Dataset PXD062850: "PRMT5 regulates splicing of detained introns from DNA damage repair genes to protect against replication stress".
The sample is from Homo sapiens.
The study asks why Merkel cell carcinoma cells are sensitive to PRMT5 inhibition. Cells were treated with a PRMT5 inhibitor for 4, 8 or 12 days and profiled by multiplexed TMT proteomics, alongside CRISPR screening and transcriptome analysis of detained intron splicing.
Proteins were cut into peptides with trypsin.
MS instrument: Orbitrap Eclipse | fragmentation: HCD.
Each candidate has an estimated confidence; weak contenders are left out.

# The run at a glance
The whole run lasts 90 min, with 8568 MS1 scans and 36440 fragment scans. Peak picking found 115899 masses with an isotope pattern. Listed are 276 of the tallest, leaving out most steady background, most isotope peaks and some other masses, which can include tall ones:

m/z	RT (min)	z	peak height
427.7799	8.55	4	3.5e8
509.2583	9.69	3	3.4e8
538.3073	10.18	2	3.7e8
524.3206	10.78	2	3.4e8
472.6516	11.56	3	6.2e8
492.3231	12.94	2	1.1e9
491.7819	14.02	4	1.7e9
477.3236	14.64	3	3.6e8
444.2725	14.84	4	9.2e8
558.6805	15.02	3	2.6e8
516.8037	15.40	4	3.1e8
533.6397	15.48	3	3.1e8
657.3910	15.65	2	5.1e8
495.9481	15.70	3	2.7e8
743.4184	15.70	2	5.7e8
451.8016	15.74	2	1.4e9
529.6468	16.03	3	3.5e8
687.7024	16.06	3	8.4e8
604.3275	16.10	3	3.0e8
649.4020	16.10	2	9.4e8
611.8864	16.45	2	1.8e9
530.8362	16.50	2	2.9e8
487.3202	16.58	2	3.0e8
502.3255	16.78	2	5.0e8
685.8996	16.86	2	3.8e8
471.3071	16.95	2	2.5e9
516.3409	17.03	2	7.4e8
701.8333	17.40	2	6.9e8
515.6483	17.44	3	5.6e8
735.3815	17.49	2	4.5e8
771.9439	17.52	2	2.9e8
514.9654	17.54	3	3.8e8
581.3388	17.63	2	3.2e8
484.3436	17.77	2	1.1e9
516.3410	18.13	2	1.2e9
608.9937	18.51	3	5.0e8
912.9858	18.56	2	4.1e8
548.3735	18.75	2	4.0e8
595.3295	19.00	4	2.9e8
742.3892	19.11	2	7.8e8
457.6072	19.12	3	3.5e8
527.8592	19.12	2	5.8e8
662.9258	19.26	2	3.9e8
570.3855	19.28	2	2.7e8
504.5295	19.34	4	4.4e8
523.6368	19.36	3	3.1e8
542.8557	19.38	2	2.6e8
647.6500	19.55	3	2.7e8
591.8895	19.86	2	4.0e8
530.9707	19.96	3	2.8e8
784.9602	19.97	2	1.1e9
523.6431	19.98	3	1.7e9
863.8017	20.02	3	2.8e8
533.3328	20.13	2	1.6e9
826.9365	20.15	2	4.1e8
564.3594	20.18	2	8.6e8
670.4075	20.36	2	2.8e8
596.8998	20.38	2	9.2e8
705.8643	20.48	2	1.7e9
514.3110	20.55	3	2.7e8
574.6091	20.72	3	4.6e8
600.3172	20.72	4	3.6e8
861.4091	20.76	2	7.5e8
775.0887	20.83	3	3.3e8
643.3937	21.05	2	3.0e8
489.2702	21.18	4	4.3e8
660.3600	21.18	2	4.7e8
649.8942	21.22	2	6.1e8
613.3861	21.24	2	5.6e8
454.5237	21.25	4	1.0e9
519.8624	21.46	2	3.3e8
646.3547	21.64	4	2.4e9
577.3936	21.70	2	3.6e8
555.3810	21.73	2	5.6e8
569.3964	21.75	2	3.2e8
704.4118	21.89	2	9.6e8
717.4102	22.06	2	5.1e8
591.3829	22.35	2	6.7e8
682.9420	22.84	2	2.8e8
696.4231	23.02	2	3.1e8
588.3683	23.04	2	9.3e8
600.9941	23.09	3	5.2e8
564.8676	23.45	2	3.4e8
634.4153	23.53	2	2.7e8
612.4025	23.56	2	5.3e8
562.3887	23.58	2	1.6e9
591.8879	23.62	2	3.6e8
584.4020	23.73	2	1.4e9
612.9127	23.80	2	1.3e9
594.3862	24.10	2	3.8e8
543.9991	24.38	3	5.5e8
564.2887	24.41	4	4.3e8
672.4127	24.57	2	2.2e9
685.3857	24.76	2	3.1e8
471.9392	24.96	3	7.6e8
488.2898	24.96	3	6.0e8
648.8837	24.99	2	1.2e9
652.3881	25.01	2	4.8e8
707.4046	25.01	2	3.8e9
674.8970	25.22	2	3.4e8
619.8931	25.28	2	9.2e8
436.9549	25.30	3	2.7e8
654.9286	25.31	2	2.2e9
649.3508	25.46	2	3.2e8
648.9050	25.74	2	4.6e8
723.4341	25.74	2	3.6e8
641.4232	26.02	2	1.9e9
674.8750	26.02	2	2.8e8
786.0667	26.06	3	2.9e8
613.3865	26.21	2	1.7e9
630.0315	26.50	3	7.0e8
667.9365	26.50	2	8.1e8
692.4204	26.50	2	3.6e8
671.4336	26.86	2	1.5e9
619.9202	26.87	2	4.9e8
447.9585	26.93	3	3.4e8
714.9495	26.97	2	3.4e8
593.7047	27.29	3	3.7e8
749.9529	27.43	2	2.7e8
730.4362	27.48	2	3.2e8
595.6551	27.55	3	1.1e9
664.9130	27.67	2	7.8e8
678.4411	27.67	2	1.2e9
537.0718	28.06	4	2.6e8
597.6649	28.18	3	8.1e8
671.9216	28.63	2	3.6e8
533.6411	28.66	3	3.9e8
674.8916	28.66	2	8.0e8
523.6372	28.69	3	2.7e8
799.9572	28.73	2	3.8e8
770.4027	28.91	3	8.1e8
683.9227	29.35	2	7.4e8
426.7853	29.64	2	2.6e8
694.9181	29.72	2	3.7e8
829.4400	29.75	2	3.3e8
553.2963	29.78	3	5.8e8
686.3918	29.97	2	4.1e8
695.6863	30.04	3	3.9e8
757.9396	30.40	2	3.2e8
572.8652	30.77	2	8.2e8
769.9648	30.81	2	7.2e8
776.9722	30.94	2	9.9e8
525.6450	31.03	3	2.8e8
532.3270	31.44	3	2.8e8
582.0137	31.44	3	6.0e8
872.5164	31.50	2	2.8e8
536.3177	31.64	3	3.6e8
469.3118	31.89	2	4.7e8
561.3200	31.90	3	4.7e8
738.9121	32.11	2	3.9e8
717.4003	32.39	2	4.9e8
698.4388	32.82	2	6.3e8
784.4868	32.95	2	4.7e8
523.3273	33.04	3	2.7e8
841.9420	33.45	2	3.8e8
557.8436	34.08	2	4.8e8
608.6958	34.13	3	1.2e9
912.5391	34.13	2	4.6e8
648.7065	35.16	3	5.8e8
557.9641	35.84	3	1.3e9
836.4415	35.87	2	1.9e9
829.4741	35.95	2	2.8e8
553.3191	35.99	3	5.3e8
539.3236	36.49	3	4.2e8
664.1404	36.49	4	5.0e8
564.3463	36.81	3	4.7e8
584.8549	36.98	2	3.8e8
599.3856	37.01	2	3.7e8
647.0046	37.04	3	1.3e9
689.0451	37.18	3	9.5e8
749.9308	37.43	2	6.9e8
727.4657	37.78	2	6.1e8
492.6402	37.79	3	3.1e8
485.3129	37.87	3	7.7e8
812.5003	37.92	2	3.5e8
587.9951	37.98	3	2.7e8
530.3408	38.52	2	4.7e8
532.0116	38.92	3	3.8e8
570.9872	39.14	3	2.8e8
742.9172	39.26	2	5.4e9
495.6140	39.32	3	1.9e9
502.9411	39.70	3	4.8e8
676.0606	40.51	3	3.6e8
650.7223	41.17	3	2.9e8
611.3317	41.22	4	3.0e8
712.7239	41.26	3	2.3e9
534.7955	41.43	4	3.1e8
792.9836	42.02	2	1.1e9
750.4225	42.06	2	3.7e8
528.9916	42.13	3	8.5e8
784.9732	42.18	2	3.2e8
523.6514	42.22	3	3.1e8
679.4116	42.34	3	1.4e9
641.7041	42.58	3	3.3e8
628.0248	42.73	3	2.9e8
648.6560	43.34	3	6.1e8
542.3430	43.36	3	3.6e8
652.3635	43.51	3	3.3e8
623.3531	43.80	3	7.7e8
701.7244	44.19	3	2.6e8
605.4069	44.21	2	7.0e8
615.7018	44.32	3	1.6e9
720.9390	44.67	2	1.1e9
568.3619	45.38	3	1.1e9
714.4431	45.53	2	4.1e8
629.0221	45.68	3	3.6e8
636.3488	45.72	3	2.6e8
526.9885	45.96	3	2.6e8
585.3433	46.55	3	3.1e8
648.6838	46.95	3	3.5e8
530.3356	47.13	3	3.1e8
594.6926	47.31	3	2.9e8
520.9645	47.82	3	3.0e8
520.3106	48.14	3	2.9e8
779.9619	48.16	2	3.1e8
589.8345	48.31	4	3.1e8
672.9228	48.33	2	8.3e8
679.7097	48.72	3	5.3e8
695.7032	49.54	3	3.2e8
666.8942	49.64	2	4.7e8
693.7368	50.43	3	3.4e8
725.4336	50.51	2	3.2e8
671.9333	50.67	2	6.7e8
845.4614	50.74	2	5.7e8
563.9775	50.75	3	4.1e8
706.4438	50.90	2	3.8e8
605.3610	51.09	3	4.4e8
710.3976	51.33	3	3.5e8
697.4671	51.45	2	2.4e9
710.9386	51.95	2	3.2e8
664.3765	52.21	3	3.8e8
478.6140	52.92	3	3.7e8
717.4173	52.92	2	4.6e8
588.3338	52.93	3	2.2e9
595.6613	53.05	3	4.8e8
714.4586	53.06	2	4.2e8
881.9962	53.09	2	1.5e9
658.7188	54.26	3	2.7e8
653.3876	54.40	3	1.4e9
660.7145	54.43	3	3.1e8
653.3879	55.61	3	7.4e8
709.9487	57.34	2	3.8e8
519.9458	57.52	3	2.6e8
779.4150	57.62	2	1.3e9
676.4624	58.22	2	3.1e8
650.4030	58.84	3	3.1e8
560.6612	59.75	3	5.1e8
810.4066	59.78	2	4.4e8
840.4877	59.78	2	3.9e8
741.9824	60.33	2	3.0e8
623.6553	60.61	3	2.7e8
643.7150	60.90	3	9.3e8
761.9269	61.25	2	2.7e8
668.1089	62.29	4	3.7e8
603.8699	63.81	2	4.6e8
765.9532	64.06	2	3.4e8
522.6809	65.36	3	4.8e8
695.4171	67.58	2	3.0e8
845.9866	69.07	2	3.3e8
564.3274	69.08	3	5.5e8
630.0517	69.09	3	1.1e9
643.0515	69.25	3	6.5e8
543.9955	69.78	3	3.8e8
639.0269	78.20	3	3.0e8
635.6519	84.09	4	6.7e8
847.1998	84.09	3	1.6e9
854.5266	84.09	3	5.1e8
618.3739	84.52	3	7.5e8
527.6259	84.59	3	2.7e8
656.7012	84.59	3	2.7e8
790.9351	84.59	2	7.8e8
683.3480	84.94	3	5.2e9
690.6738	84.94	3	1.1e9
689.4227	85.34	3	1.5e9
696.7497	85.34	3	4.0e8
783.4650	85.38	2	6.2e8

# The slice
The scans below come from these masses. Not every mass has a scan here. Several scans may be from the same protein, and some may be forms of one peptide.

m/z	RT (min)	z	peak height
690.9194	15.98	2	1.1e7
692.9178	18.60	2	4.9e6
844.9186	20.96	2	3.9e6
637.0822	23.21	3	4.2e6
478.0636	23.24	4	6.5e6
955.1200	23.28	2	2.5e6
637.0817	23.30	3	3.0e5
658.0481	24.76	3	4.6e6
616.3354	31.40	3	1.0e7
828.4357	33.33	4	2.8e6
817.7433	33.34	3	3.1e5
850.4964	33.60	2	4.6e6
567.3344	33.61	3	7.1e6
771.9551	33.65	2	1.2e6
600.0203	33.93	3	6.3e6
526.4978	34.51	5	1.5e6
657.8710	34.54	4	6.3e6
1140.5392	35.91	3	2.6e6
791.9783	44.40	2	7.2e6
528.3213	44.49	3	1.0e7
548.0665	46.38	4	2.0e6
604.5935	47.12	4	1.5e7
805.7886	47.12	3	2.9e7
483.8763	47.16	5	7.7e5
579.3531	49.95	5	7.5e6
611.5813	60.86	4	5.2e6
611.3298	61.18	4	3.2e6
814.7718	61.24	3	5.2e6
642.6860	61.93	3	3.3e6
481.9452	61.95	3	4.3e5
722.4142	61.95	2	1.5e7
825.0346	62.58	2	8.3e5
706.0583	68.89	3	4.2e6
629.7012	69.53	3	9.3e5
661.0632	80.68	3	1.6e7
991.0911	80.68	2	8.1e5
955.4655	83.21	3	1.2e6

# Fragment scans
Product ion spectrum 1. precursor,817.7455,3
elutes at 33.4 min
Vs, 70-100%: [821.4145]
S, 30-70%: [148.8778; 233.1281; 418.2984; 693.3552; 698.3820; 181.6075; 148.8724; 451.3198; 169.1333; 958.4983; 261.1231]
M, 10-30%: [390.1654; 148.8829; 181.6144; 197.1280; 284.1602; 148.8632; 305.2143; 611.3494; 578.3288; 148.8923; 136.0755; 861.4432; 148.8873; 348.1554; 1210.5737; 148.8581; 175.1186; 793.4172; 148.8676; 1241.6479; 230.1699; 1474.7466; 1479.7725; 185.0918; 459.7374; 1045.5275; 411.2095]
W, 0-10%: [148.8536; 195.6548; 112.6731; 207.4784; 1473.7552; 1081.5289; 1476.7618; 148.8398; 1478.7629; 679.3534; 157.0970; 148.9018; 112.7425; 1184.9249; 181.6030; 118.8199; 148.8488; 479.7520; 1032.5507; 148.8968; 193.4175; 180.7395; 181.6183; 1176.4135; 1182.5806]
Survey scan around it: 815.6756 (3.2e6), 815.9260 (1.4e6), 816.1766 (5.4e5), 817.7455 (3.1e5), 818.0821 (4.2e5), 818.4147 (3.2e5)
Peak labels:
ion	m/z
y1 +K[+304.2071]	451.3198
y2 +C[+57.0215]	611.3494
y3 +S	698.3820
y4 +Y	861.4432
y5 +P	958.4983
y5^2	479.7520
y6 +S	1045.5275
y8 +PV	1241.6479
b1 +[+304.2071]-I	418.2984
b2 +C[+57.0215]	578.3288
b3 +D	693.3552
b4 +Q	821.4145
b6 +PY	1081.5289
b7 +E	1210.5737
a4	793.4172
a7	1182.5806
internal PVS	284.1602
internal SPY	348.1554
internal PYE	390.1654
immonium Y	136.0755
cleaved tag	305.2143
Leading candidate: [+304.2071]-IC[+57.0215]DQPYEPVSPYSC[+57.0215]K[+304.2071]
P(correct): 99%

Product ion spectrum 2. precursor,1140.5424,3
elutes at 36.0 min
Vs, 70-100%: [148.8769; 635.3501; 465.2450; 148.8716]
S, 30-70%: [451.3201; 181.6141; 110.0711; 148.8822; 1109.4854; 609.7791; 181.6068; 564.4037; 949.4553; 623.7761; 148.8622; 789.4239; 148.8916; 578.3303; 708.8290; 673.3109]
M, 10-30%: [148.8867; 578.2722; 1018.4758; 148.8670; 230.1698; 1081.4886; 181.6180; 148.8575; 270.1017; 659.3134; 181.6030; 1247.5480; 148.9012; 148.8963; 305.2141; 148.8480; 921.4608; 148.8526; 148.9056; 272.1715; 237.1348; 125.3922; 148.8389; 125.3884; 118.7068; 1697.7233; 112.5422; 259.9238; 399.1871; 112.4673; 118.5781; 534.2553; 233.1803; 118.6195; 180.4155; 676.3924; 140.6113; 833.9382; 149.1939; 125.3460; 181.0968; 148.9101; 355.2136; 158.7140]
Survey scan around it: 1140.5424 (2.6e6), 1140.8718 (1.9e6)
Peak labels:
ion	m/z
y1 +K[+304.2071]	451.3201
y2 +L	564.4037
b1 +[+304.2071]-C[+57.0215]	465.2450
b2 +I	578.3303
b3 +G	635.3501
b5 +PG	789.4239
b6 +C[+57.0215]	949.4553
b7 +C[+57.0215]	1109.4854
b8^2 +H	623.7761
b9^2 +V	673.3109
b10^2 +A	708.8290
a6	921.4608
a7	1081.4886
internal PDSV	399.1871
immonium H	110.0711
cleaved tag	305.2141
Leading candidate: [+304.2071]-C[+57.0215]IGPGC[+57.0215]C[+57.0215]HVAQPDSVYC[+57.0215]SNDC[+57.0215]ILK[+304.2071] as its M+1 isotope
P(correct): 90%

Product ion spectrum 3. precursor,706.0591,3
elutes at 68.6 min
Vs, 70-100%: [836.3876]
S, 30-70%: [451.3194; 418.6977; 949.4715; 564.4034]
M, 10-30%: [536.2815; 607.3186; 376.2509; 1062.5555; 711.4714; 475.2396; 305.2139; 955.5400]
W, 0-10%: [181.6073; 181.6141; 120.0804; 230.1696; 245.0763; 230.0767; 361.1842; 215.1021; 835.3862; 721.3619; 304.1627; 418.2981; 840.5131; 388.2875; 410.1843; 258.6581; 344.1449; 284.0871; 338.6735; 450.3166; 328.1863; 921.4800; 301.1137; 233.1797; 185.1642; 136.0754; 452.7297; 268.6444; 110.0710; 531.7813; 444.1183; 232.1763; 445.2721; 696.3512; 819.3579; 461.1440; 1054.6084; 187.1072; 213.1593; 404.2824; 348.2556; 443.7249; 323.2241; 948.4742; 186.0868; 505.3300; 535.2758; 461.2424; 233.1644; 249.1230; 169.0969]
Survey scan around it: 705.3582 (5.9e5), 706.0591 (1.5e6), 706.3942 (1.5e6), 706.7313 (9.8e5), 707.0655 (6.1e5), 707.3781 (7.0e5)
Peak labels:
ion	m/z
y1 +K[+304.2071]	451.3194
y2 +L	564.4034
y3 +F	711.4714
y4 +E	840.5131
y5 +D	955.5400
y6 +V	1054.6084
b1 +[+304.2071]-A	376.2509
b2 +C[+57.0215]	536.2815
b3 +A	607.3186
b4 +N	721.3619
b5 +D	836.3876
b6 +L	949.4715
b7 +L	1062.5555
b5-NH3	819.3579
a1	348.2556
a6	921.4800
internal LV-CO	185.1642
internal AN	186.0868
internal VD-CO	187.1072
internal LV	213.1593
internal VD	215.1021
internal ND	230.0767
internal DE	245.0763
internal AND	301.1137
internal LVD	328.1863
internal VDE	344.1449
internal C[+57.0215]AND	461.1440
immonium F	120.0804
cleaved tag	305.2139
Leading candidate: [+304.2071]-AC[+57.0215]ANDLLVDEFLK[+304.2071]
P(correct): 99%

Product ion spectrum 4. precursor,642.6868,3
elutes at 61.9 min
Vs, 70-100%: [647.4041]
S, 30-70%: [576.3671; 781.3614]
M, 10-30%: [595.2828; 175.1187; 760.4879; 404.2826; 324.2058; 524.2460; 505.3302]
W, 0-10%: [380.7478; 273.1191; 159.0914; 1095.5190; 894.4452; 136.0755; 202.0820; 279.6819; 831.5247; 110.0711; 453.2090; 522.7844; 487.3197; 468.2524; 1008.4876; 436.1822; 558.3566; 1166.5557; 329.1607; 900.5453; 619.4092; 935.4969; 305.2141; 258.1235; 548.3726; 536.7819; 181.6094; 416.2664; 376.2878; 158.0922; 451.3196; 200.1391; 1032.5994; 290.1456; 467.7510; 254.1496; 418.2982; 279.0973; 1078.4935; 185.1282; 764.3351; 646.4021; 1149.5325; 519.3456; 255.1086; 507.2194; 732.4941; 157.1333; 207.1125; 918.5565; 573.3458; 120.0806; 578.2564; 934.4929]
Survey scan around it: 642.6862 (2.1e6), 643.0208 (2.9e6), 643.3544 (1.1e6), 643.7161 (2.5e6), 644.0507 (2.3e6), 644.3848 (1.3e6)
Peak labels:
ion	m/z
y1 +R	175.1187
y2 +D	290.1456
y3 +Y	453.2090
y4 +A	524.2460
y5 +A	595.2828
y6 +W	781.3614
y7 +I	894.4452
y8 +N	1008.4876
y9 +S	1095.5190
y10 +A	1166.5557
b1 +[+304.2071]-V	404.2826
b2 +T	505.3302
b3 +A	576.3671
b4 +A	647.4041
b5 +I	760.4879
b6 +A	831.5247
b7 +S	918.5565
b8 +N	1032.5994
y1-NH3	158.0922
y2-NH3	273.1191
y3-NH3	436.1822
y4-NH3	507.2194
y5-NH3	578.2564
y6-NH3	764.3351
y9-NH3	1078.4935
y10-NH3	1149.5325
b2-H2O	487.3197
b3-H2O	558.3566
b7-H2O	900.5453
a1	376.2878
a3	548.3726
a4	619.4092
a5	732.4941
internal AI-CO	157.1333
internal AI	185.1282
internal SN	202.0820
internal WA	258.1235
internal YD	279.0973
internal WAA	329.1607
immonium Y	136.0755
immonium W	159.0914
cleaved tag	305.2141
Leading candidate: [+304.2071]-VTAAIASNIWAAYDR
P(correct): 99%

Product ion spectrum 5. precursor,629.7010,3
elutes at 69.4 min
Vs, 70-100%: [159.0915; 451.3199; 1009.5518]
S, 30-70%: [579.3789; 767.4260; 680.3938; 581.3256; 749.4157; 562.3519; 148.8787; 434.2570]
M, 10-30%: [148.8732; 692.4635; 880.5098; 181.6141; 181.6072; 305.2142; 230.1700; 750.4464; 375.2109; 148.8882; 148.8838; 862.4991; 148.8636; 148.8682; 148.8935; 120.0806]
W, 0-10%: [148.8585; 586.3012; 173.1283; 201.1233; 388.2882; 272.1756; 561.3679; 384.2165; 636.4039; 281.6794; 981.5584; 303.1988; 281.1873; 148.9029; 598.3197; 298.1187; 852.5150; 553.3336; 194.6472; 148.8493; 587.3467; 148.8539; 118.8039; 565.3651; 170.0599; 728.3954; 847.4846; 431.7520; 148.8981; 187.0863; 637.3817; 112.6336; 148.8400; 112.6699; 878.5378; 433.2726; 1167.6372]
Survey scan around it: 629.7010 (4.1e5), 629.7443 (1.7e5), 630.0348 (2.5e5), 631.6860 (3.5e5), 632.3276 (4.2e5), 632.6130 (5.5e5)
Peak labels:
ion	m/z
y1 +K[+304.2071]	451.3199
y2 +Q	579.3789
y3 +L	692.4635
y4 +W	878.5378
b1 +[+304.2071]-E	434.2570
b2 +F	581.3256
b3 +V	680.3938
b4 +S	767.4260
b5 +L	880.5098
b6 +E	1009.5518
y2-H2O	561.3679
y2-NH3	562.3519
y2-NH3^2	281.6794
b4-H2O	749.4157
b5-H2O	862.4991
a2	553.3336
a5	852.5150
a6	981.5584
internal SL-CO	173.1283
internal SL	201.1233
immonium F	120.0806
immonium W	159.0915
cleaved tag	305.2142
Leading candidate: [+304.2071]-EFVSLEWLQK[+304.2071]
P(correct): 99%

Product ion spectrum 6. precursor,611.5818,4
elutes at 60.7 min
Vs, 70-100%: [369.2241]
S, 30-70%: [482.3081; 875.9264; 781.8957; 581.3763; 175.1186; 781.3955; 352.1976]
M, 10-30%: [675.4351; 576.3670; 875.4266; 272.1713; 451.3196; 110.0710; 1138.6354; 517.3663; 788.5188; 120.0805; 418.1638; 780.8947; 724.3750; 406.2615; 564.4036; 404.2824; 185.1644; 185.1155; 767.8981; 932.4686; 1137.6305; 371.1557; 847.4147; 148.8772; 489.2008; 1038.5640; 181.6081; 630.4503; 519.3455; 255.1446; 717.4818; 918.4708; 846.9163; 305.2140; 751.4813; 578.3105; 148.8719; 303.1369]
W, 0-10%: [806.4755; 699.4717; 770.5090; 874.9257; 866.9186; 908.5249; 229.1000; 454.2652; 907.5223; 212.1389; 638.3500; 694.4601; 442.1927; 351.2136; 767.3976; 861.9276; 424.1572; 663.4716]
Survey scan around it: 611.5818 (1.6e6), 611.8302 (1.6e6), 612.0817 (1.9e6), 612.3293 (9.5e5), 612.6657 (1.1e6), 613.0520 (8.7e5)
Peak labels:
ion	m/z
y1 +R	175.1186
y2 +P	272.1713
y3 +P	369.2241
y3^2	185.1155
y4 +L	482.3081
y5 +V	581.3763
y6 +L	694.4601
y7 +G	751.4813
b1 +[+304.2071]-T	406.2615
b2 +I	519.3455
b3 +G	576.3670
b4 +V	675.4351
b5 +M	806.4755
b6 +T	907.5223
b7 +M	1038.5640
b8 +V	1137.6305
b12^2	780.8947
b14^2 +MG	874.9257
y2-NH3	255.1446
y3-H2O	351.2136
y3-NH3	352.1976
y16-H2O^2	875.4266
y16-NH3^2	875.9264
internal HGDN	424.1572
immonium H	110.0710
cleaved tag	305.2140
b12^2 13C	781.3955
b12^2 13C2	781.8957
b6 13C	908.5249
b8 13C	1138.6354
Leading candidate: [+304.2071]-TIGVMTMVHGDNMGLVLPPR as its M+1 isotope
P(correct): 99%

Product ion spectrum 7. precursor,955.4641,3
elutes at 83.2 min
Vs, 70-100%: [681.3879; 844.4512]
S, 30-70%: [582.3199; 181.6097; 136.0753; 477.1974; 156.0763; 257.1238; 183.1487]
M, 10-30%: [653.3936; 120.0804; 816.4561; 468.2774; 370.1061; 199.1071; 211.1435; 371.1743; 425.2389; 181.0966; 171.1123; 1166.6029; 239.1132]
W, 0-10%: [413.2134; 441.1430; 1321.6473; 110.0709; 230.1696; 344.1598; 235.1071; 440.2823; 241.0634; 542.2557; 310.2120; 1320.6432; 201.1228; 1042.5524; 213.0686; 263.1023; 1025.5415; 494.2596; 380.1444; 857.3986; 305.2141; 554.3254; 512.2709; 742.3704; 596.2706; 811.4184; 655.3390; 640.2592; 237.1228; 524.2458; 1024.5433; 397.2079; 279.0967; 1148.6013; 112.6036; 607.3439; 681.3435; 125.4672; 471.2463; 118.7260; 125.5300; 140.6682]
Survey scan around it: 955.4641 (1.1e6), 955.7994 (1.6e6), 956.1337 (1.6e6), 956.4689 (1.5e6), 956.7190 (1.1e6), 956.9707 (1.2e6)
Peak labels:
ion	m/z
y1 +H	156.0763
y2 +T	257.1238
y4 +GV	413.2134
y5 +E	542.2557
y6 +I	655.3390
y7 +S	742.3704
y8 +D	857.3986
y11 +PIV	1166.6029
b1 +[+304.2071]-Y	468.2774
b2 +N	582.3199
b3 +V	681.3879
b4 +Y	844.4512
b6 +PT	1042.5524
b8 +YD	1320.6432
y2-H2O	239.1132
y5-H2O	524.2458
y11-H2O	1148.6013
b6-H2O	1024.5433
a1	440.2823
a2	554.3254
a3	653.3936
a4	816.4561
internal PT-CO	171.1123
internal PT-H2O	181.0966
internal PI-CO	183.1487
internal PT	199.1071
internal SI	201.1228
internal PI	211.1435
internal DF-CO	235.1071
internal DF	263.1023
internal YD	279.0967
internal PIV	310.2120
internal C[+57.0215]PI	371.1743
internal TYD	380.1444
internal PIVD	425.2389
internal PTYD	477.1974
internal PIVDS	512.2709
immonium H	110.0709
immonium F	120.0804
immonium Y	136.0753
cleaved tag	305.2141
b8 13C	1321.6473
Leading candidate: [+304.2071]-YNVYPTYDFAC[+57.0215]PIVDSIEGVTH
P(correct): 99%

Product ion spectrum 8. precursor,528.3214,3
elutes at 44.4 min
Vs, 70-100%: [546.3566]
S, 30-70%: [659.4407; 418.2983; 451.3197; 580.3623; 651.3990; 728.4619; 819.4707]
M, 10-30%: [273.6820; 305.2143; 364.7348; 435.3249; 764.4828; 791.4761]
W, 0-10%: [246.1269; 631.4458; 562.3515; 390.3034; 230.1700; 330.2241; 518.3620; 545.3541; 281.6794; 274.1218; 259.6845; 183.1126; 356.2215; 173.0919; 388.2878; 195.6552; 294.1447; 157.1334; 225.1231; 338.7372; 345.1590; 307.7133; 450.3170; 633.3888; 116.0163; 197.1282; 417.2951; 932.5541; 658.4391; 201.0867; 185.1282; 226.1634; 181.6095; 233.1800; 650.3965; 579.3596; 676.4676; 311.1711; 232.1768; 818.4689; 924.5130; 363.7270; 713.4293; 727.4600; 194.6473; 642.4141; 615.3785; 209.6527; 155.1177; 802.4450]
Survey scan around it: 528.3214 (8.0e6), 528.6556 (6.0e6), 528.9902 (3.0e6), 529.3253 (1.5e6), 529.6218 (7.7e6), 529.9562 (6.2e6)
Peak labels:
ion	m/z
y1 +K[+304.2071]	451.3197
y1^2	226.1634
y2 +E	580.3623
y3 +A	651.3990
y4 +L	764.4828
y5 +C[+57.0215]	924.5130
b1 +[+304.2071]-L	418.2983
b2 +Q	546.3566
b3 +L	659.4407
b4 +C[+57.0215]	819.4707
b5 +L	932.5541
y2-H2O	562.3515
y2-H2O^2	281.6794
y3-H2O	633.3888
b3-NH3	642.4141
b4-NH3	802.4450
a1	390.3034
a2	518.3620
a3	631.4458
a4	791.4761
internal LA-CO	157.1334
internal AE-CO	173.0919
internal LA	185.1282
internal AE	201.0867
internal LC[+57.0215]-CO	246.1269
internal LC[+57.0215]	274.1218
internal C[+57.0215]LA	345.1590
cleaved tag	305.2143
Leading candidate: [+304.2071]-LQLC[+57.0215]LAEK[+304.2071]
P(correct): 99%

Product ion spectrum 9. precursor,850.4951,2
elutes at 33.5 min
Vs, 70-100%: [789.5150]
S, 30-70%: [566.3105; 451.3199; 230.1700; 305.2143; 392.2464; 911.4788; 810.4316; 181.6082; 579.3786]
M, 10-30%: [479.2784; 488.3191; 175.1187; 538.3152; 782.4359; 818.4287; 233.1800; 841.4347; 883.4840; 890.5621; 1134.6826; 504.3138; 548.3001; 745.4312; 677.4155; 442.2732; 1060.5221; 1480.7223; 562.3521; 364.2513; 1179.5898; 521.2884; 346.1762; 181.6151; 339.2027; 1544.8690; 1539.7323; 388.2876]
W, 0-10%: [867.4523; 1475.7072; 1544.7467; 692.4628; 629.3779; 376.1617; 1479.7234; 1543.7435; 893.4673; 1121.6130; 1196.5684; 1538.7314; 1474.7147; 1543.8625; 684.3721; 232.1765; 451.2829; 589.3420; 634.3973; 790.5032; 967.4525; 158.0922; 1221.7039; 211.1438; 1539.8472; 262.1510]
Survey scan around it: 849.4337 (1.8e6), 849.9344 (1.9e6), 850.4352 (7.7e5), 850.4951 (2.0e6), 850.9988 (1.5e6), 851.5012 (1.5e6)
Peak labels:
ion	m/z
y1 +K[+304.2071]	451.3199
y2 +Q	579.3786
y3 +L	692.4628
y4 +P	789.5150
y5 +T	890.5621
y7 +PF	1134.6826
b1 +[+304.2071]-S	392.2464
b2 +S	479.2784
b3 +S	566.3105
b5 +PF	810.4316
b6 +T	911.4788
b8 +PL	1121.6130
y2-NH3	562.3521
b3-H2O	548.3001
b6-H2O	893.4673
a1	364.2513
a2	451.2829
a3	538.3152
a5	782.4359
a6	883.4840
internal PL	211.1438
internal PLQ	339.2027
internal PFT	346.1762
internal PFTPLQ	684.3721
cleaved tag	305.2143
Leading candidate: [+304.2071]-SSSPFTPLQK[+304.2071]
P(correct): 99%

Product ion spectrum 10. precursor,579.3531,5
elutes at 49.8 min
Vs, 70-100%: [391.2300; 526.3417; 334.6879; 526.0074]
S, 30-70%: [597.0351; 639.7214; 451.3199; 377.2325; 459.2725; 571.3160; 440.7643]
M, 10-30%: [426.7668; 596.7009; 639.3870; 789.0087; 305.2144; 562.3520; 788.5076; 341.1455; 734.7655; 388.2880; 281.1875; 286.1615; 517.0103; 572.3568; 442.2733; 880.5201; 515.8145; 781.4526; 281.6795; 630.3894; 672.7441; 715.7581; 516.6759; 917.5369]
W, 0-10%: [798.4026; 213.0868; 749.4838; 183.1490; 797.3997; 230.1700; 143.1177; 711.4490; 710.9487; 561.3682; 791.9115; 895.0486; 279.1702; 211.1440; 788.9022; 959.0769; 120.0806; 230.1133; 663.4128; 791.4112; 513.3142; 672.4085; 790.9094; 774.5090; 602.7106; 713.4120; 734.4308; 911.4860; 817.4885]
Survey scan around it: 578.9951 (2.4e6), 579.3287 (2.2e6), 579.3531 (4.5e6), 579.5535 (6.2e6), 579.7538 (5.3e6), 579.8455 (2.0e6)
Peak labels:
ion	m/z
y1 +K[+304.2071]	451.3199
y4 +GIQ	749.4838
b5	917.5369
b5^2	459.2725
b6^2 +L	515.8145
b7^2 +L	572.3568
b8^2 +K[+304.2071]	788.5076
b8^3	526.0074
b10^3 +PD	596.7009
b11^3 +Q	639.3870
b12^3 +V	672.4085
b14^3 +EG	734.4308
y2-H2O	561.3682
y2-NH3^2	281.6795
internal PDQ	341.1455
internal DLLK[+304.2071]	774.5090
cleaved tag	305.2144
b8^3 13C	526.3417
b10^3 13C	597.0351
b11^3 13C	639.7214
b12^3 13C	672.7441
b8^2 13C	789.0087
Leading candidate: [+304.2071]-REVIDLLK[+304.2071]PDQVEGIQK[+304.2071]
P(correct): 99%

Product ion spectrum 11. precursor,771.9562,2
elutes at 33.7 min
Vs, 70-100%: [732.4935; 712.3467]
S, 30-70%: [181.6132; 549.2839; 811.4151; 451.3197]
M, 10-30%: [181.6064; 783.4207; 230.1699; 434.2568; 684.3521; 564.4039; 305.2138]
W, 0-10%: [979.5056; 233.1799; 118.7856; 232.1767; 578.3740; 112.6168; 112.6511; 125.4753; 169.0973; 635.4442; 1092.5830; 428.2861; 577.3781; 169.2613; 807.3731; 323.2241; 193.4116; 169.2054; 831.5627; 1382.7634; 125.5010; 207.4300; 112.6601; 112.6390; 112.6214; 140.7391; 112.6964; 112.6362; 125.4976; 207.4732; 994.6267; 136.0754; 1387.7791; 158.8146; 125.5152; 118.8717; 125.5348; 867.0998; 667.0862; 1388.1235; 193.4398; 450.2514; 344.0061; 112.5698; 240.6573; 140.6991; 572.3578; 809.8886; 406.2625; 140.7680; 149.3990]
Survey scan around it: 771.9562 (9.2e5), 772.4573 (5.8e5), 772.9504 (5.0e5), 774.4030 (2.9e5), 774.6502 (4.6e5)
Peak labels:
ion	m/z
y1 +K[+304.2071]	451.3197
y2 +L	564.4039
y3 +A	635.4442
y4 +P	732.4935
y5 +V	831.5627
y6 +Y	994.6267
b1 +[+304.2071]-E	434.2568
b2 +D	549.2839
b3 +Y	712.3467
b4 +V	811.4151
b6 +PA	979.5056
b7 +L	1092.5830
a1	406.2625
a3	684.3521
a4	783.4207
internal PA	169.0973
immonium Y	136.0754
cleaved tag	305.2138
Leading candidate: [+304.2071]-EDYVPALK[+304.2071]
P(correct): 99%

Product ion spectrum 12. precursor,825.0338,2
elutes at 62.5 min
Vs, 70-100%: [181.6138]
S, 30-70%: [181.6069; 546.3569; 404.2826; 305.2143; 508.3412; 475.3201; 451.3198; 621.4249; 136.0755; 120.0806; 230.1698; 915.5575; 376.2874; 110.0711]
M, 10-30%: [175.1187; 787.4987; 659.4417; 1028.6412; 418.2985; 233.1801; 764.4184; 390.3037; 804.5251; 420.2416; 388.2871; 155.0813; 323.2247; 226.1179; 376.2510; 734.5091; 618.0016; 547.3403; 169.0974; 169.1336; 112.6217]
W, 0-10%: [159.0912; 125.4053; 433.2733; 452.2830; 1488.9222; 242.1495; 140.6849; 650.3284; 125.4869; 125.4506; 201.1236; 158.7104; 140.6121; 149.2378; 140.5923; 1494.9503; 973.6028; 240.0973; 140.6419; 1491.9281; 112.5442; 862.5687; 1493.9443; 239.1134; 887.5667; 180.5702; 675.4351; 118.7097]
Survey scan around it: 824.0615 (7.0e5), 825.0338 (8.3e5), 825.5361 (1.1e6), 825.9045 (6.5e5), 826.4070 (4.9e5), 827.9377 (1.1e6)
Peak labels:
ion	m/z
y1 +K[+304.2071]	451.3198
y2 +G	508.3412
y3 +L	621.4249
y4 +I	734.5091
y5 +Q	862.5687
b1 +[+304.2071]-V	404.2826
b2 +A	475.3201
b3 +A	546.3569
b4 +I	659.4417
b5 +Q	787.4987
b6 +Q	915.5575
b7 +I	1028.6412
y6-NH3	973.6028
a1	376.2874
a6	887.5667
cleaved tag	305.2143
Leading candidate: [+304.2071]-VAAIQQILGK[+304.2071]
P(correct): 99%

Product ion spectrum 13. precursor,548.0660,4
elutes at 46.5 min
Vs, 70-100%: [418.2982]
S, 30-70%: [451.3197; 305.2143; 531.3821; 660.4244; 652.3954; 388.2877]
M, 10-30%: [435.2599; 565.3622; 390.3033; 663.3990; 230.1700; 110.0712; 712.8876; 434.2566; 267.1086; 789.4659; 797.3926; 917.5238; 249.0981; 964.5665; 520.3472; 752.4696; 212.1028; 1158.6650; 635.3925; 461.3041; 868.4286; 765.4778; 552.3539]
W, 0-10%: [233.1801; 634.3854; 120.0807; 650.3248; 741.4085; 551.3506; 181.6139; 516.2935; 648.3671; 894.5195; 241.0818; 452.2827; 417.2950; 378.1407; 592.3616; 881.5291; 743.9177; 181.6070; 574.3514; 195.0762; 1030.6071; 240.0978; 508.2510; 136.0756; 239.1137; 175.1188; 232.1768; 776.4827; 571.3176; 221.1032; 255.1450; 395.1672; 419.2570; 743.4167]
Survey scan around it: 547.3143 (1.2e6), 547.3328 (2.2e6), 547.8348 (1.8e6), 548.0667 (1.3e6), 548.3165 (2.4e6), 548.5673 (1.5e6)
Peak labels:
ion	m/z
y1 +K[+304.2071]	451.3197
y2 +N	565.3622
y3 +S	652.3954
y4 +I	765.4778
y5 +E	894.5195
y6^2 +H	516.2935
b1 +[+304.2071]-L	418.2982
b2 +L	531.3821
b3 +E	660.4244
b4 +E	789.4659
b5 +Q	917.5238
b6 +L	1030.6071
b7 +Q	1158.6650
b8^2 +H	648.3671
b9^2 +E	712.8876
y3-H2O	634.3854
y7-H2O^2	571.3176
a1	390.3033
internal HE-CO	239.1137
internal HE-H2O	249.0981
internal HE	267.1086
internal QHE	395.1672
internal LQHE	508.2510
immonium H	110.0712
cleaved tag	305.2143
Leading candidate: [+304.2071]-LLEEQLQHEISNK[+304.2071]
P(correct): 99%

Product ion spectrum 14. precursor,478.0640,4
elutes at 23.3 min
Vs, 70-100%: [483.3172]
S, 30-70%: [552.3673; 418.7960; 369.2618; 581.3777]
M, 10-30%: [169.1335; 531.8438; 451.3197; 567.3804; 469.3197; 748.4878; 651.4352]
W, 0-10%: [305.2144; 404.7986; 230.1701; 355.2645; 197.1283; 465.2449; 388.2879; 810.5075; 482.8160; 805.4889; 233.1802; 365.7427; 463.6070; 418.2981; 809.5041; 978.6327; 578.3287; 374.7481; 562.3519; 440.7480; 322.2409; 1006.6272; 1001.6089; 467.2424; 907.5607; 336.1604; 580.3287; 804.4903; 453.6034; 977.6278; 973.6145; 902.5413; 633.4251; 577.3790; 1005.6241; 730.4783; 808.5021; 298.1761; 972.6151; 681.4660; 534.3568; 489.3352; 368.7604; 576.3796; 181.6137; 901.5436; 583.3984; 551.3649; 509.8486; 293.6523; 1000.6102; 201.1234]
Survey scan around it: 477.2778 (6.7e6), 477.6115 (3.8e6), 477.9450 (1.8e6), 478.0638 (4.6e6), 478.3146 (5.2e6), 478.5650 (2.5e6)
Peak labels:
ion	m/z
y1 +K[+304.2071]	451.3197
y2 +T	552.3673
y3 +V	651.4352
y4 +P	748.4878
y4^2	374.7481
b1^2 +[+304.2071]-K[+304.2071]	369.2618
b2^2 +V	418.7960
b3^2 +E	483.3172
b4^2 +P	531.8438
b5^2 +V	581.3777
y2-H2O	534.3568
y3-H2O	633.4251
y4-H2O	730.4783
y4-H2O^2	365.7427
internal PV-CO	169.1335
internal PV	197.1283
internal VT	201.1234
internal PVT	298.1761
cleaved tag	305.2144
Leading candidate: [+304.2071]-K[+304.2071]VEPVPVTK[+304.2071]
P(correct): 99%

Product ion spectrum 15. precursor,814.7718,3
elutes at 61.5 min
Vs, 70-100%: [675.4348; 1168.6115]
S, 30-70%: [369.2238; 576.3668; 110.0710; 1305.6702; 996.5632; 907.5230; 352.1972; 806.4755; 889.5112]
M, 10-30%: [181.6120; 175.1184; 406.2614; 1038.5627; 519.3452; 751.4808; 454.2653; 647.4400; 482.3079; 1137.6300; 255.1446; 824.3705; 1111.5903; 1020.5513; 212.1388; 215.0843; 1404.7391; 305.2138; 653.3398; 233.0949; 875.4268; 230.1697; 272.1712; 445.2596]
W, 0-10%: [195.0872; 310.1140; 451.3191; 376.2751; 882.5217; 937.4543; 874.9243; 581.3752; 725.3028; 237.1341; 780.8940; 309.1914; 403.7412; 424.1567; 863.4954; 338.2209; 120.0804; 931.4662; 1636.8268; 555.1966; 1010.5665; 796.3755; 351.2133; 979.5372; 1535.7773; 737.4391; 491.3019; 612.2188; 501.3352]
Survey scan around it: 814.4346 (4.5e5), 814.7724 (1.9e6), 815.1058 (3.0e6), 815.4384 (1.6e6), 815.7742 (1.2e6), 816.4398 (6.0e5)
Peak labels:
ion	m/z
y1 +R	175.1184
y2 +P	272.1712
y3 +P	369.2238
y4 +L	482.3079
y5 +V	581.3752
y7 +GL	751.4808
y8 +M	882.5217
y9 +N	996.5632
y10 +D	1111.5903
y11 +G	1168.6115
y12 +H	1305.6702
y12^2	653.3398
y13 +V	1404.7391
y14 +M	1535.7773
y15 +T	1636.8268
b1 +[+304.2071]-T	406.2614
b2 +I	519.3452
b3 +G	576.3668
b4 +V	675.4348
b5 +M	806.4755
b6 +T	907.5230
b7 +M	1038.5627
b8 +V	1137.6300
b12^2	780.8940
b14^2 +MG	874.9243
b15^2 +L	931.4662
y2-NH3	255.1446
y3-H2O	351.2133
y3-NH3	352.1972
y9-NH3	979.5372
y16-H2O^2	875.4268
b2-H2O	501.3352
b6-H2O	889.5112
b7-H2O	1020.5513
a4	647.4400
a7	1010.5665
internal HG	195.0872
internal MT-H2O	215.0843
internal MT	233.0949
internal VH	237.1341
internal HGD	310.1140
internal HGDN	424.1567
immonium H	110.0710
cleaved tag	305.2138
Leading candidate: [+304.2071]-TIGVMTMVHGDNMGLVLPPR
P(correct): 99%

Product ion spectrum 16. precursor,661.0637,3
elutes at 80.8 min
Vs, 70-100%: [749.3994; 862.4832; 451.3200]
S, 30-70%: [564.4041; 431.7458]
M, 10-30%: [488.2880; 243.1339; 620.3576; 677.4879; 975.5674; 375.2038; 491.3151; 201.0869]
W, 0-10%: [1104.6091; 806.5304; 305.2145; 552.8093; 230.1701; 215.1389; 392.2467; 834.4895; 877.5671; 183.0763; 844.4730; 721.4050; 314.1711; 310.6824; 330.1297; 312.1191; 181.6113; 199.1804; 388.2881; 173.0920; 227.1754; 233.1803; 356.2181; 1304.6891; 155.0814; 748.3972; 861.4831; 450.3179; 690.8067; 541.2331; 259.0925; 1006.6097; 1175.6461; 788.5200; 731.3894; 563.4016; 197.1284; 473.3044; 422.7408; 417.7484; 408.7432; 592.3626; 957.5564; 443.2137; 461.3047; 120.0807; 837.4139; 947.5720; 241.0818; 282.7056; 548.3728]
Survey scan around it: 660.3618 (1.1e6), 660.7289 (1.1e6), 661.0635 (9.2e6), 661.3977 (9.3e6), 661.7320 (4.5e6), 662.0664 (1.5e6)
Peak labels:
ion	m/z
y1 +K[+304.2071]	451.3200
y2 +L	564.4041
y2^2	282.7056
y3 +L	677.4879
y4 +E	806.5304
y5 +A	877.5671
y6 +E	1006.6097
b1 +[+304.2071]-S	392.2467
b2 +V	491.3151
b3 +E	620.3576
b4 +E	749.3994
b5 +L	862.4832
b6 +L	975.5674
b7 +E	1104.6091
b8 +A	1175.6461
b9 +E	1304.6891
y4-H2O	788.5200
b2-H2O	473.3044
b4-H2O	731.3894
b5-H2O	844.4730
b6-H2O	957.5564
a3	592.3626
a4	721.4050
a5	834.4895
a6	947.5720
internal EA-CO	173.0920
internal EA-H2O	183.0763
internal LL-CO	199.1804
internal EA	201.0869
internal EL-CO	215.1389
internal LL	227.1754
internal EE-H2O	241.0818
internal EL	243.1339
internal EE	259.0925
internal EAE-H2O	312.1191
internal LEA	314.1711
internal EAE	330.1297
internal ELL	356.2181
internal LEAE	443.2137
cleaved tag	305.2145
Leading candidate: [+304.2071]-SVEELLEAELLK[+304.2071]
P(correct): 99%

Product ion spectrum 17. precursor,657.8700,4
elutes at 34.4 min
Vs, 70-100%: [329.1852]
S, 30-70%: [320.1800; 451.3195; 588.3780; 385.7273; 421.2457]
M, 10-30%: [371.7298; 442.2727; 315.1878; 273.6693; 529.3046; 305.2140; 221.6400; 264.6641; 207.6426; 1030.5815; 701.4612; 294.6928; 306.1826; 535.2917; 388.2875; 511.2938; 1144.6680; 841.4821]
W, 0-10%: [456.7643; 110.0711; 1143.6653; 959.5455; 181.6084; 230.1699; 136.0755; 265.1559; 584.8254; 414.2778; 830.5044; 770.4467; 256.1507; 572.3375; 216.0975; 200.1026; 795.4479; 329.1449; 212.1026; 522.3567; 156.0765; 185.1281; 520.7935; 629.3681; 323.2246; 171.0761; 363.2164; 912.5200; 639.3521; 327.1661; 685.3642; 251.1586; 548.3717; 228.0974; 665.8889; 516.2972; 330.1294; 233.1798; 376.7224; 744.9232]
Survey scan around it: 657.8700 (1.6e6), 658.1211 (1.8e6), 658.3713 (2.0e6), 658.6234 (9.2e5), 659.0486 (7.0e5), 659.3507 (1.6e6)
Peak labels:
ion	m/z
y1 +K[+304.2071]	451.3195
y2 +H	588.3780
y2^2	294.6928
y3 +L	701.4612
y4 +E	830.5044
y5 +E	959.5455
y6 +A	1030.5815
y7 +L	1143.6653
y7^2	572.3375
b1 +[+304.2071]-H	442.2727
b1^2	221.6400
b2 +S	529.3046
b2^2	265.1559
b3^2 +Q	329.1852
b4 +I	770.4467
b4^2	385.7273
b5 +A	841.4821
b5^2	421.2457
b6 +A	912.5200
b6^2	456.7643
b7^2 +Q	520.7935
b2-H2O	511.2938
b2-H2O^2	256.1507
b3-H2O	639.3521
b3-H2O^2	320.1800
b4-H2O^2	376.7224
a1	414.2778
a3	629.3681
internal IA	185.1281
internal AQ	200.1026
internal SQ	216.0975
internal AEE	330.1294
immonium H	110.0711
cleaved tag	305.2140
y7 13C	1144.6680
Leading candidate: [+304.2071]-HSQIAAQTSASVLAEELHK[+304.2071]
P(correct): 99%

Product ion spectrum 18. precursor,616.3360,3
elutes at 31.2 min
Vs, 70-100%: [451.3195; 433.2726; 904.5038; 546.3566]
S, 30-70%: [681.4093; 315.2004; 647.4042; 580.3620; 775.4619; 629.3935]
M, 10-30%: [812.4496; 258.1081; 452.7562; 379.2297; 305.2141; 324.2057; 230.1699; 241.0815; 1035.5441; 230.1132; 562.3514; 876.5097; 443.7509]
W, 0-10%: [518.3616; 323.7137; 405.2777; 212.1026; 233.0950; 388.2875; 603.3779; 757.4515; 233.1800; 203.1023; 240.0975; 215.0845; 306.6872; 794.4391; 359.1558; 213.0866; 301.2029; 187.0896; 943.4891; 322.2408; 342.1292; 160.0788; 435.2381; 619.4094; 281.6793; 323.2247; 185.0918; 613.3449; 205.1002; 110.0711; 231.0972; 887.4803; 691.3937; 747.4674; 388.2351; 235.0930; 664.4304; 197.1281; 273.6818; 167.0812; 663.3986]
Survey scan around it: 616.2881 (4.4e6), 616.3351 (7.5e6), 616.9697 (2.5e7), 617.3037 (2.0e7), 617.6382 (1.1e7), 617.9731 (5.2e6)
Peak labels:
ion	m/z
y1 +K[+304.2071]	451.3195
y2 +E	580.3620
y3 +T	681.4093
y4 +M	812.4496
y5 +M	943.4891
b1 +[+304.2071]-Q	433.2726
b2 +L	546.3566
b3 +T	647.4042
b4 +Q	775.4619
b5 +E	904.5038
b6 +M	1035.5441
y2-H2O	562.3514
y2-H2O^2	281.6793
y3-H2O	663.3986
y4-H2O	794.4391
b3-H2O	629.3935
b4-H2O	757.4515
b5-NH3	887.4803
a1	405.2777
a2	518.3616
a3	619.4094
a4	747.4674
a5	876.5097
internal TE-CO	203.1023
internal MT-CO	205.1002
internal TQ-H2O	212.1026
internal TE-H2O	213.0866
internal MT-H2O	215.0845
internal TQ	230.1132
internal TE	231.0972
internal MT	233.0950
internal QE-H2O	240.0975
internal QE	258.1081
internal TQE	359.1558
cleaved tag	305.2141
Leading candidate: [+304.2071]-QLTQEMMTEK[+304.2071]
P(correct): 99%

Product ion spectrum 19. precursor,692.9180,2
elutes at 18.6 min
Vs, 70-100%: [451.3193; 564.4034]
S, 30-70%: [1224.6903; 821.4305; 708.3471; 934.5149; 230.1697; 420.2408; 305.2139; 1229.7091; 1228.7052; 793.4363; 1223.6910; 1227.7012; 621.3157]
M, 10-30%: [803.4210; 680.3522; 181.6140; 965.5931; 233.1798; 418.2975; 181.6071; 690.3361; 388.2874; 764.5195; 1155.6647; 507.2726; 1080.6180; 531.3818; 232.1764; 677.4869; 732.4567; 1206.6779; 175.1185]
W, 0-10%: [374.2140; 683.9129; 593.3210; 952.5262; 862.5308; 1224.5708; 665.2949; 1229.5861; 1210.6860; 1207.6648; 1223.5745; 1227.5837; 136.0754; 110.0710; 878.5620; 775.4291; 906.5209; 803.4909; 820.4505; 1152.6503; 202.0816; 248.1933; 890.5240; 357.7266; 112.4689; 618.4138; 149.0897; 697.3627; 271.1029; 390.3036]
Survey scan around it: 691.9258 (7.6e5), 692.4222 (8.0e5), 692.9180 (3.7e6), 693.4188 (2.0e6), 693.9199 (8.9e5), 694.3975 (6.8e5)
Peak labels:
ion	m/z
y1 +K[+304.2071]	451.3193
y2 +I	564.4034
y3 +I	677.4869
y4 +S	764.5195
y5 +N	878.5620
y6 +S	965.5931
b1 +[+304.2071]-D	420.2408
b2 +S	507.2726
b3 +N	621.3157
b4 +S	708.3471
b5 +I	821.4305
b6 +I	934.5149
b4-H2O	690.3361
b5-H2O	803.4210
a3	593.3210
a4	680.3522
a5	793.4363
a6	906.5209
precursor-H2O^2	683.9129
internal SN	202.0816
cleaved tag	305.2139
Leading candidate: [+304.2071]-DSNSIIK[+304.2071]
P(correct): 99%

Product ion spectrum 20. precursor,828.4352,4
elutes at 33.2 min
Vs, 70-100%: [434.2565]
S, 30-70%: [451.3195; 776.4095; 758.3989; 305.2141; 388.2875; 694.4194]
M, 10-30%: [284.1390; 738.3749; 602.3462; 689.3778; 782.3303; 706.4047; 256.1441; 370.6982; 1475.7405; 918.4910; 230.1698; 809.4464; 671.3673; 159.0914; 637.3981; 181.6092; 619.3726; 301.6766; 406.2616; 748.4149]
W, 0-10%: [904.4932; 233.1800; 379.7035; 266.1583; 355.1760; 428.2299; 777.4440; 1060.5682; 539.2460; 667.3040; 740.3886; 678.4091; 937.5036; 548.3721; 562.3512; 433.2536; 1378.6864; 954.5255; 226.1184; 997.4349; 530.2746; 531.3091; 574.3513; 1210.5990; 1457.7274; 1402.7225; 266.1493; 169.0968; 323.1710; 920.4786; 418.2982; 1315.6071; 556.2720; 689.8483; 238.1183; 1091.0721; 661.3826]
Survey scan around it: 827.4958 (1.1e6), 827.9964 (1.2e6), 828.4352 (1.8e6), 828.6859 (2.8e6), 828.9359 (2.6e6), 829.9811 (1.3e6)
Peak labels:
ion	m/z
y1 +K[+304.2071]	451.3195
y2 +W	637.3981
y3 +G	694.4194
y4 +D	809.4464
y5 +Q	937.5036
y8 +GSE	1210.5990
y10 +PA	1378.6864
y10^2	689.8483
y11 +P	1475.7405
y11^2	738.3749
y12^2 +K[+304.2071]	954.5255
y15^2 +SGE	1091.0721
b1 +[+304.2071]-E	434.2565
b2 +P	531.3091
b3 +A	602.3462
b4 +S	689.3778
b5 +S	776.4095
b12^2	918.4910
y5-NH3	920.4786
y11-H2O	1457.7274
b4-H2O	671.3673
b5-H2O	758.3989
a1	406.2616
a3	574.3513
a4	661.3826
a5	748.4149
internal PA	169.0968
internal PAG	226.1184
internal PW-CO	256.1441
internal PPA	266.1493
internal PW	284.1390
internal PPAG	323.1710
internal PWA	355.1760
internal PPAGSE	539.2460
internal EK[+304.2071]	562.3512
internal GEK[+304.2071]	619.3726
internal SGEK[+304.2071]	706.4047
immonium W	159.0914
cleaved tag	305.2141
Leading candidate: [+304.2071]-EPASSPWASGEK[+304.2071]PPAGSEQDGWK[+304.2071]
P(correct): 99%

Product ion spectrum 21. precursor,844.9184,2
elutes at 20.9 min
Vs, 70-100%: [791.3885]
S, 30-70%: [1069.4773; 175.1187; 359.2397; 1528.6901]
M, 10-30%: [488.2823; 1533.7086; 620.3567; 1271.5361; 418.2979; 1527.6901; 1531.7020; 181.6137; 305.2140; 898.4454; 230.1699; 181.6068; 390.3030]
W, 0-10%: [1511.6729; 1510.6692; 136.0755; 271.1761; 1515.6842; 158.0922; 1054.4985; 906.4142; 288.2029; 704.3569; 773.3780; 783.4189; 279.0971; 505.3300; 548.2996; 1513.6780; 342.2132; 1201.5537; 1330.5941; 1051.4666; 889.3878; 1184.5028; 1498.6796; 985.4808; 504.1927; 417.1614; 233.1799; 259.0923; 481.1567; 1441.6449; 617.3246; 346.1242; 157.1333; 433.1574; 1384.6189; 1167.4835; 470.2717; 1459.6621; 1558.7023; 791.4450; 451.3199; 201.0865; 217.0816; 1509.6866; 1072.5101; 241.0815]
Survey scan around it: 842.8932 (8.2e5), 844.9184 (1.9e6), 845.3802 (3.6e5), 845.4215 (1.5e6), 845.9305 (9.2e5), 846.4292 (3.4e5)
Peak labels:
ion	m/z
y1 +R	175.1187
y2 +I	288.2029
y3 +A	359.2397
y4 +E	488.2823
y5 +E	617.3246
y6 +S	704.3569
y7 +S	791.3885
y8 +D	906.4142
y9 +Y	1069.4773
y10 +D	1184.5028
y11 +S	1271.5361
b1 +[+304.2071]-L	418.2979
b2 +S	505.3300
b3 +D	620.3567
b4 +Y	783.4189
b5 +D	898.4454
b6 +S	985.4808
b7 +S	1072.5101
b8 +E	1201.5537
b9 +E	1330.5941
y1-NH3	158.0922
y2-NH3	271.1761
y3-NH3	342.2132
y4-H2O	470.2717
y7-H2O	773.3780
y8-NH3	889.3878
y9-H2O	1051.4666
y10-NH3	1167.4835
b7-H2O	1054.4985
a1	390.3030
internal EA	201.0865
internal SE	217.0816
internal EE-H2O	241.0815
internal EE	259.0923
internal DY	279.0971
internal SEE	346.1242
internal SEEA	417.1614
internal SSEE	433.1574
internal SDYD	481.1567
immonium Y	136.0755
cleaved tag	305.2140
Leading candidate: [+304.2071]-LSDYDSSEEAIR
P(correct): 99%

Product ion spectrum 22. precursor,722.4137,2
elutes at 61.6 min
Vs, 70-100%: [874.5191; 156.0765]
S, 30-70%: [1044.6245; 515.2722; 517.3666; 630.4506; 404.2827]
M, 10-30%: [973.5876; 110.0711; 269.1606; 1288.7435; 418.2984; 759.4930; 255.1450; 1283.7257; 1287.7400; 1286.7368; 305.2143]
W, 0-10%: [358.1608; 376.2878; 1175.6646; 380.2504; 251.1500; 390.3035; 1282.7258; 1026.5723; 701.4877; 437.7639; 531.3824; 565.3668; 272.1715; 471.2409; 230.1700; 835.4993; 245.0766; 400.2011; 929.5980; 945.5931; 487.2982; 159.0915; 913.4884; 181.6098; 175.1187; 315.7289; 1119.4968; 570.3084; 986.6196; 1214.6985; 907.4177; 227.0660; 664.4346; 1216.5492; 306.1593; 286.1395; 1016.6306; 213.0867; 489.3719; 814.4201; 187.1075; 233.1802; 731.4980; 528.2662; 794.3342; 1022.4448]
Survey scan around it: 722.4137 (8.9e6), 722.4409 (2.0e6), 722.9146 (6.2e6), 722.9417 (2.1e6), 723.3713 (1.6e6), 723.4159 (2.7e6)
Peak labels:
ion	m/z
y1 +H	156.0765
y2 +L	269.1606
y3 +M	400.2011
y4 +A	471.2409
y5 +V	570.3084
b1 +[+304.2071]-V	404.2827
b2 +I	517.3666
b3 +L	630.4506
b4 +E	759.4930
b5 +D	874.5191
b6 +V	973.5876
b7 +A	1044.6245
b8 +M	1175.6646
b9 +L	1288.7435
y2-H2O	251.1500
a1	376.2878
a2	489.3719
a4	731.4980
a6	945.5931
a7	1016.6306
internal ED-H2O	227.0660
internal ED	245.0766
internal DVA	286.1395
internal LED	358.1608
immonium H	110.0711
cleaved tag	305.2143
Leading candidate: [+304.2071]-VILEDVAMLH
P(correct): 99%

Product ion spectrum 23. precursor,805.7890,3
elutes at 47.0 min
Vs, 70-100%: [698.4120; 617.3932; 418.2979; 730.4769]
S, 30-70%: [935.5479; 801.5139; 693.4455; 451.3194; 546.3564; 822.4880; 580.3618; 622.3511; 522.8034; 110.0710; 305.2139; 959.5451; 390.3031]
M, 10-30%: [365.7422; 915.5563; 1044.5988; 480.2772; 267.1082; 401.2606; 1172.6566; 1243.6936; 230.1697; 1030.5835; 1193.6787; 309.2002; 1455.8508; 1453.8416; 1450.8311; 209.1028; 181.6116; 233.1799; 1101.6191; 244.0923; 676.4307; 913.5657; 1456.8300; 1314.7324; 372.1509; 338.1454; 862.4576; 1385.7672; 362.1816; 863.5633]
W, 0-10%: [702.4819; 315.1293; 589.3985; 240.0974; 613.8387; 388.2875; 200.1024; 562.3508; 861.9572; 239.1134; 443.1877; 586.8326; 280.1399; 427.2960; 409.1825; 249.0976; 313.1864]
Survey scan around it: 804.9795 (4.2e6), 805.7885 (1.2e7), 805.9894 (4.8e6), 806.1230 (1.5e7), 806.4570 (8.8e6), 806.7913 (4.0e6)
Peak labels:
ion	m/z
y1 +K[+304.2071]	451.3194
y2 +E	580.3618
y3 +L	693.4455
y4 +E	822.4880
y5 +H	959.5451
y5^2	480.2772
y6 +A	1030.5835
y7 +A	1101.6191
y8^2 +A	586.8326
y9^2 +A	622.3511
b1 +[+304.2071]-L	418.2979
b2 +Q	546.3564
b3 +A	617.3932
b4 +L	730.4769
b5 +A	801.5139
b6 +N	915.5563
b7 +E	1044.5988
b8 +Q	1172.6566
b9 +A	1243.6936
b10 +A	1314.7324
b11 +A	1385.7672
b14^2 +AHE	861.9572
y2-H2O	562.3508
y9-NH3^2	613.8387
a1	390.3031
a3	589.3985
a4	702.4819
internal QA	200.1024
internal AH	209.1028
internal HE-CO	239.1134
internal NE	244.0923
internal HE-H2O	249.0976
internal HE	267.1082
internal AAH	280.1399
internal QAL	313.1864
internal ANE	315.1293
internal AHE	338.1454
internal NEQ	372.1509
internal AAHE	409.1825
internal ANEQ	443.1877
immonium H	110.0710
cleaved tag	305.2139
b14^2 13C	862.4576
Leading candidate: [+304.2071]-LQALANEQAAAAHELEK[+304.2071]
P(correct): 99%

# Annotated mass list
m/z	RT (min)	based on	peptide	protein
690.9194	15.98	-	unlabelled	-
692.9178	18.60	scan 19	[+304.2071]-DSNSIIK[+304.2071]	HELLS
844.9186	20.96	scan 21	[+304.2071]-LSDYDSSEEAIR	SKIC3
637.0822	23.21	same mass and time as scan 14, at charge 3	[+304.2071]-K[+304.2071]VEPVPVTK[+304.2071]	KTN1
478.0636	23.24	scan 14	[+304.2071]-K[+304.2071]VEPVPVTK[+304.2071]	KTN1
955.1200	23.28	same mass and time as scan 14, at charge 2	[+304.2071]-K[+304.2071]VEPVPVTK[+304.2071]	KTN1
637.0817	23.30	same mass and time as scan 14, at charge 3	[+304.2071]-K[+304.2071]VEPVPVTK[+304.2071]	KTN1
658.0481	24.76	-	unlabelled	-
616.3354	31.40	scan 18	[+304.2071]-QLTQEMMTEK[+304.2071]	KTN1
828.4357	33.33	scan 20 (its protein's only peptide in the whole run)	[+304.2071]-EPASSPWASGEK[+304.2071]PPAGSEQDGWK[+304.2071]	DIDO1 (rests on one peptide)
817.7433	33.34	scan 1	[+304.2071]-IC[+57.0215]DQPYEPVSPYSC[+57.0215]K[+304.2071]	EPRS1
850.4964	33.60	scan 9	[+304.2071]-SSSPFTPLQK[+304.2071]	UTP25
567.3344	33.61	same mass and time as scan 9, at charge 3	[+304.2071]-SSSPFTPLQK[+304.2071]	UTP25
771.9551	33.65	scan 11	[+304.2071]-EDYVPALK[+304.2071]	SKIC3
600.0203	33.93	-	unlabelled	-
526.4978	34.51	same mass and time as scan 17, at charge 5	[+304.2071]-HSQIAAQTSASVLAEELHK[+304.2071]	KTN1
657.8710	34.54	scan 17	[+304.2071]-HSQIAAQTSASVLAEELHK[+304.2071]	KTN1
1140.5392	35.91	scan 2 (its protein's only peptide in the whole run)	[+304.2071]-C[+57.0215]IGPGC[+57.0215]C[+57.0215]HVAQPDSVYC[+57.0215]SNDC[+57.0215]ILK[+304.2071] as its M+1 isotope	DIDO1 (rests on one peptide)
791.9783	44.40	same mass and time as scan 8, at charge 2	[+304.2071]-LQLC[+57.0215]LAEK[+304.2071]	TAX1BP1
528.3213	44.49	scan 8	[+304.2071]-LQLC[+57.0215]LAEK[+304.2071]	TAX1BP1
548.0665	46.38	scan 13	[+304.2071]-LLEEQLQHEISNK[+304.2071]	KTN1
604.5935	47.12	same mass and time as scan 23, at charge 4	[+304.2071]-LQALANEQAAAAHELEK[+304.2071]	KTN1
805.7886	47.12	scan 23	[+304.2071]-LQALANEQAAAAHELEK[+304.2071]	KTN1
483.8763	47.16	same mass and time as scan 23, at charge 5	[+304.2071]-LQALANEQAAAAHELEK[+304.2071]	KTN1
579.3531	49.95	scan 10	[+304.2071]-REVIDLLK[+304.2071]PDQVEGIQK[+304.2071]	KTN1
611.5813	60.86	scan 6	[+304.2071]-TIGVMTMVHGDNMGLVLPPR as its M+1 isotope	EPRS1
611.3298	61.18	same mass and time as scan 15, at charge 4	[+304.2071]-TIGVMTMVHGDNMGLVLPPR	EPRS1
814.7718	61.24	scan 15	[+304.2071]-TIGVMTMVHGDNMGLVLPPR	EPRS1
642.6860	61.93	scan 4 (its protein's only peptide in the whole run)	[+304.2071]-VTAAIASNIWAAYDR	LAMTOR2 (rests on one peptide)
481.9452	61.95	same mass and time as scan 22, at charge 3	[+304.2071]-VILEDVAMLH	EPRS1
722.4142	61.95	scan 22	[+304.2071]-VILEDVAMLH	EPRS1
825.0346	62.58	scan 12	[+304.2071]-VAAIQQILGK[+304.2071]	SKIC3
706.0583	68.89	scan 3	[+304.2071]-AC[+57.0215]ANDLLVDEFLK[+304.2071]	MAP3K5
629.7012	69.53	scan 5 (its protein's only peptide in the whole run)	[+304.2071]-EFVSLEWLQK[+304.2071]	USP48 (rests on one peptide)
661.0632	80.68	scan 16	[+304.2071]-SVEELLEAELLK[+304.2071]	KTN1
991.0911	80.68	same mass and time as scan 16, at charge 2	[+304.2071]-SVEELLEAELLK[+304.2071]	KTN1
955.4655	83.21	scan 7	[+304.2071]-YNVYPTYDFAC[+57.0215]PIVDSIEGVTH	EPRS1

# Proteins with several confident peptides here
- Scans 1, 6, 7, 15 and 22: 4 peptides of Bifunctional glutamate/proline--tRNA ligase (EPRS1, P07814). These scans cover residues 251-260, 371-392, 679-693 and 1279-1298 of its 1512 residues.
- Scans 2 and 20: 2 peptides of Death-inducer obliterator 1 (DIDO1, Q9BTC0). These scans cover residues 397-420 and 1613-1635 of its 2240 residues.
- Scans 10, 13, 14, 16, 17, 18 and 23: 7 peptides of Kinectin (KTN1, Q86UP2). These scans cover residues 142-150, 249-265, 357-366, 589-607, 654-670, 684-696 and 812-823 of its 1357 residues.
- Scans 11, 12 and 21: 3 peptides of Superkiller complex protein 3 (SKIC3, Q6PGP7). These scans cover residues 363-374, 638-647 and 663-670 of its 1564 residues.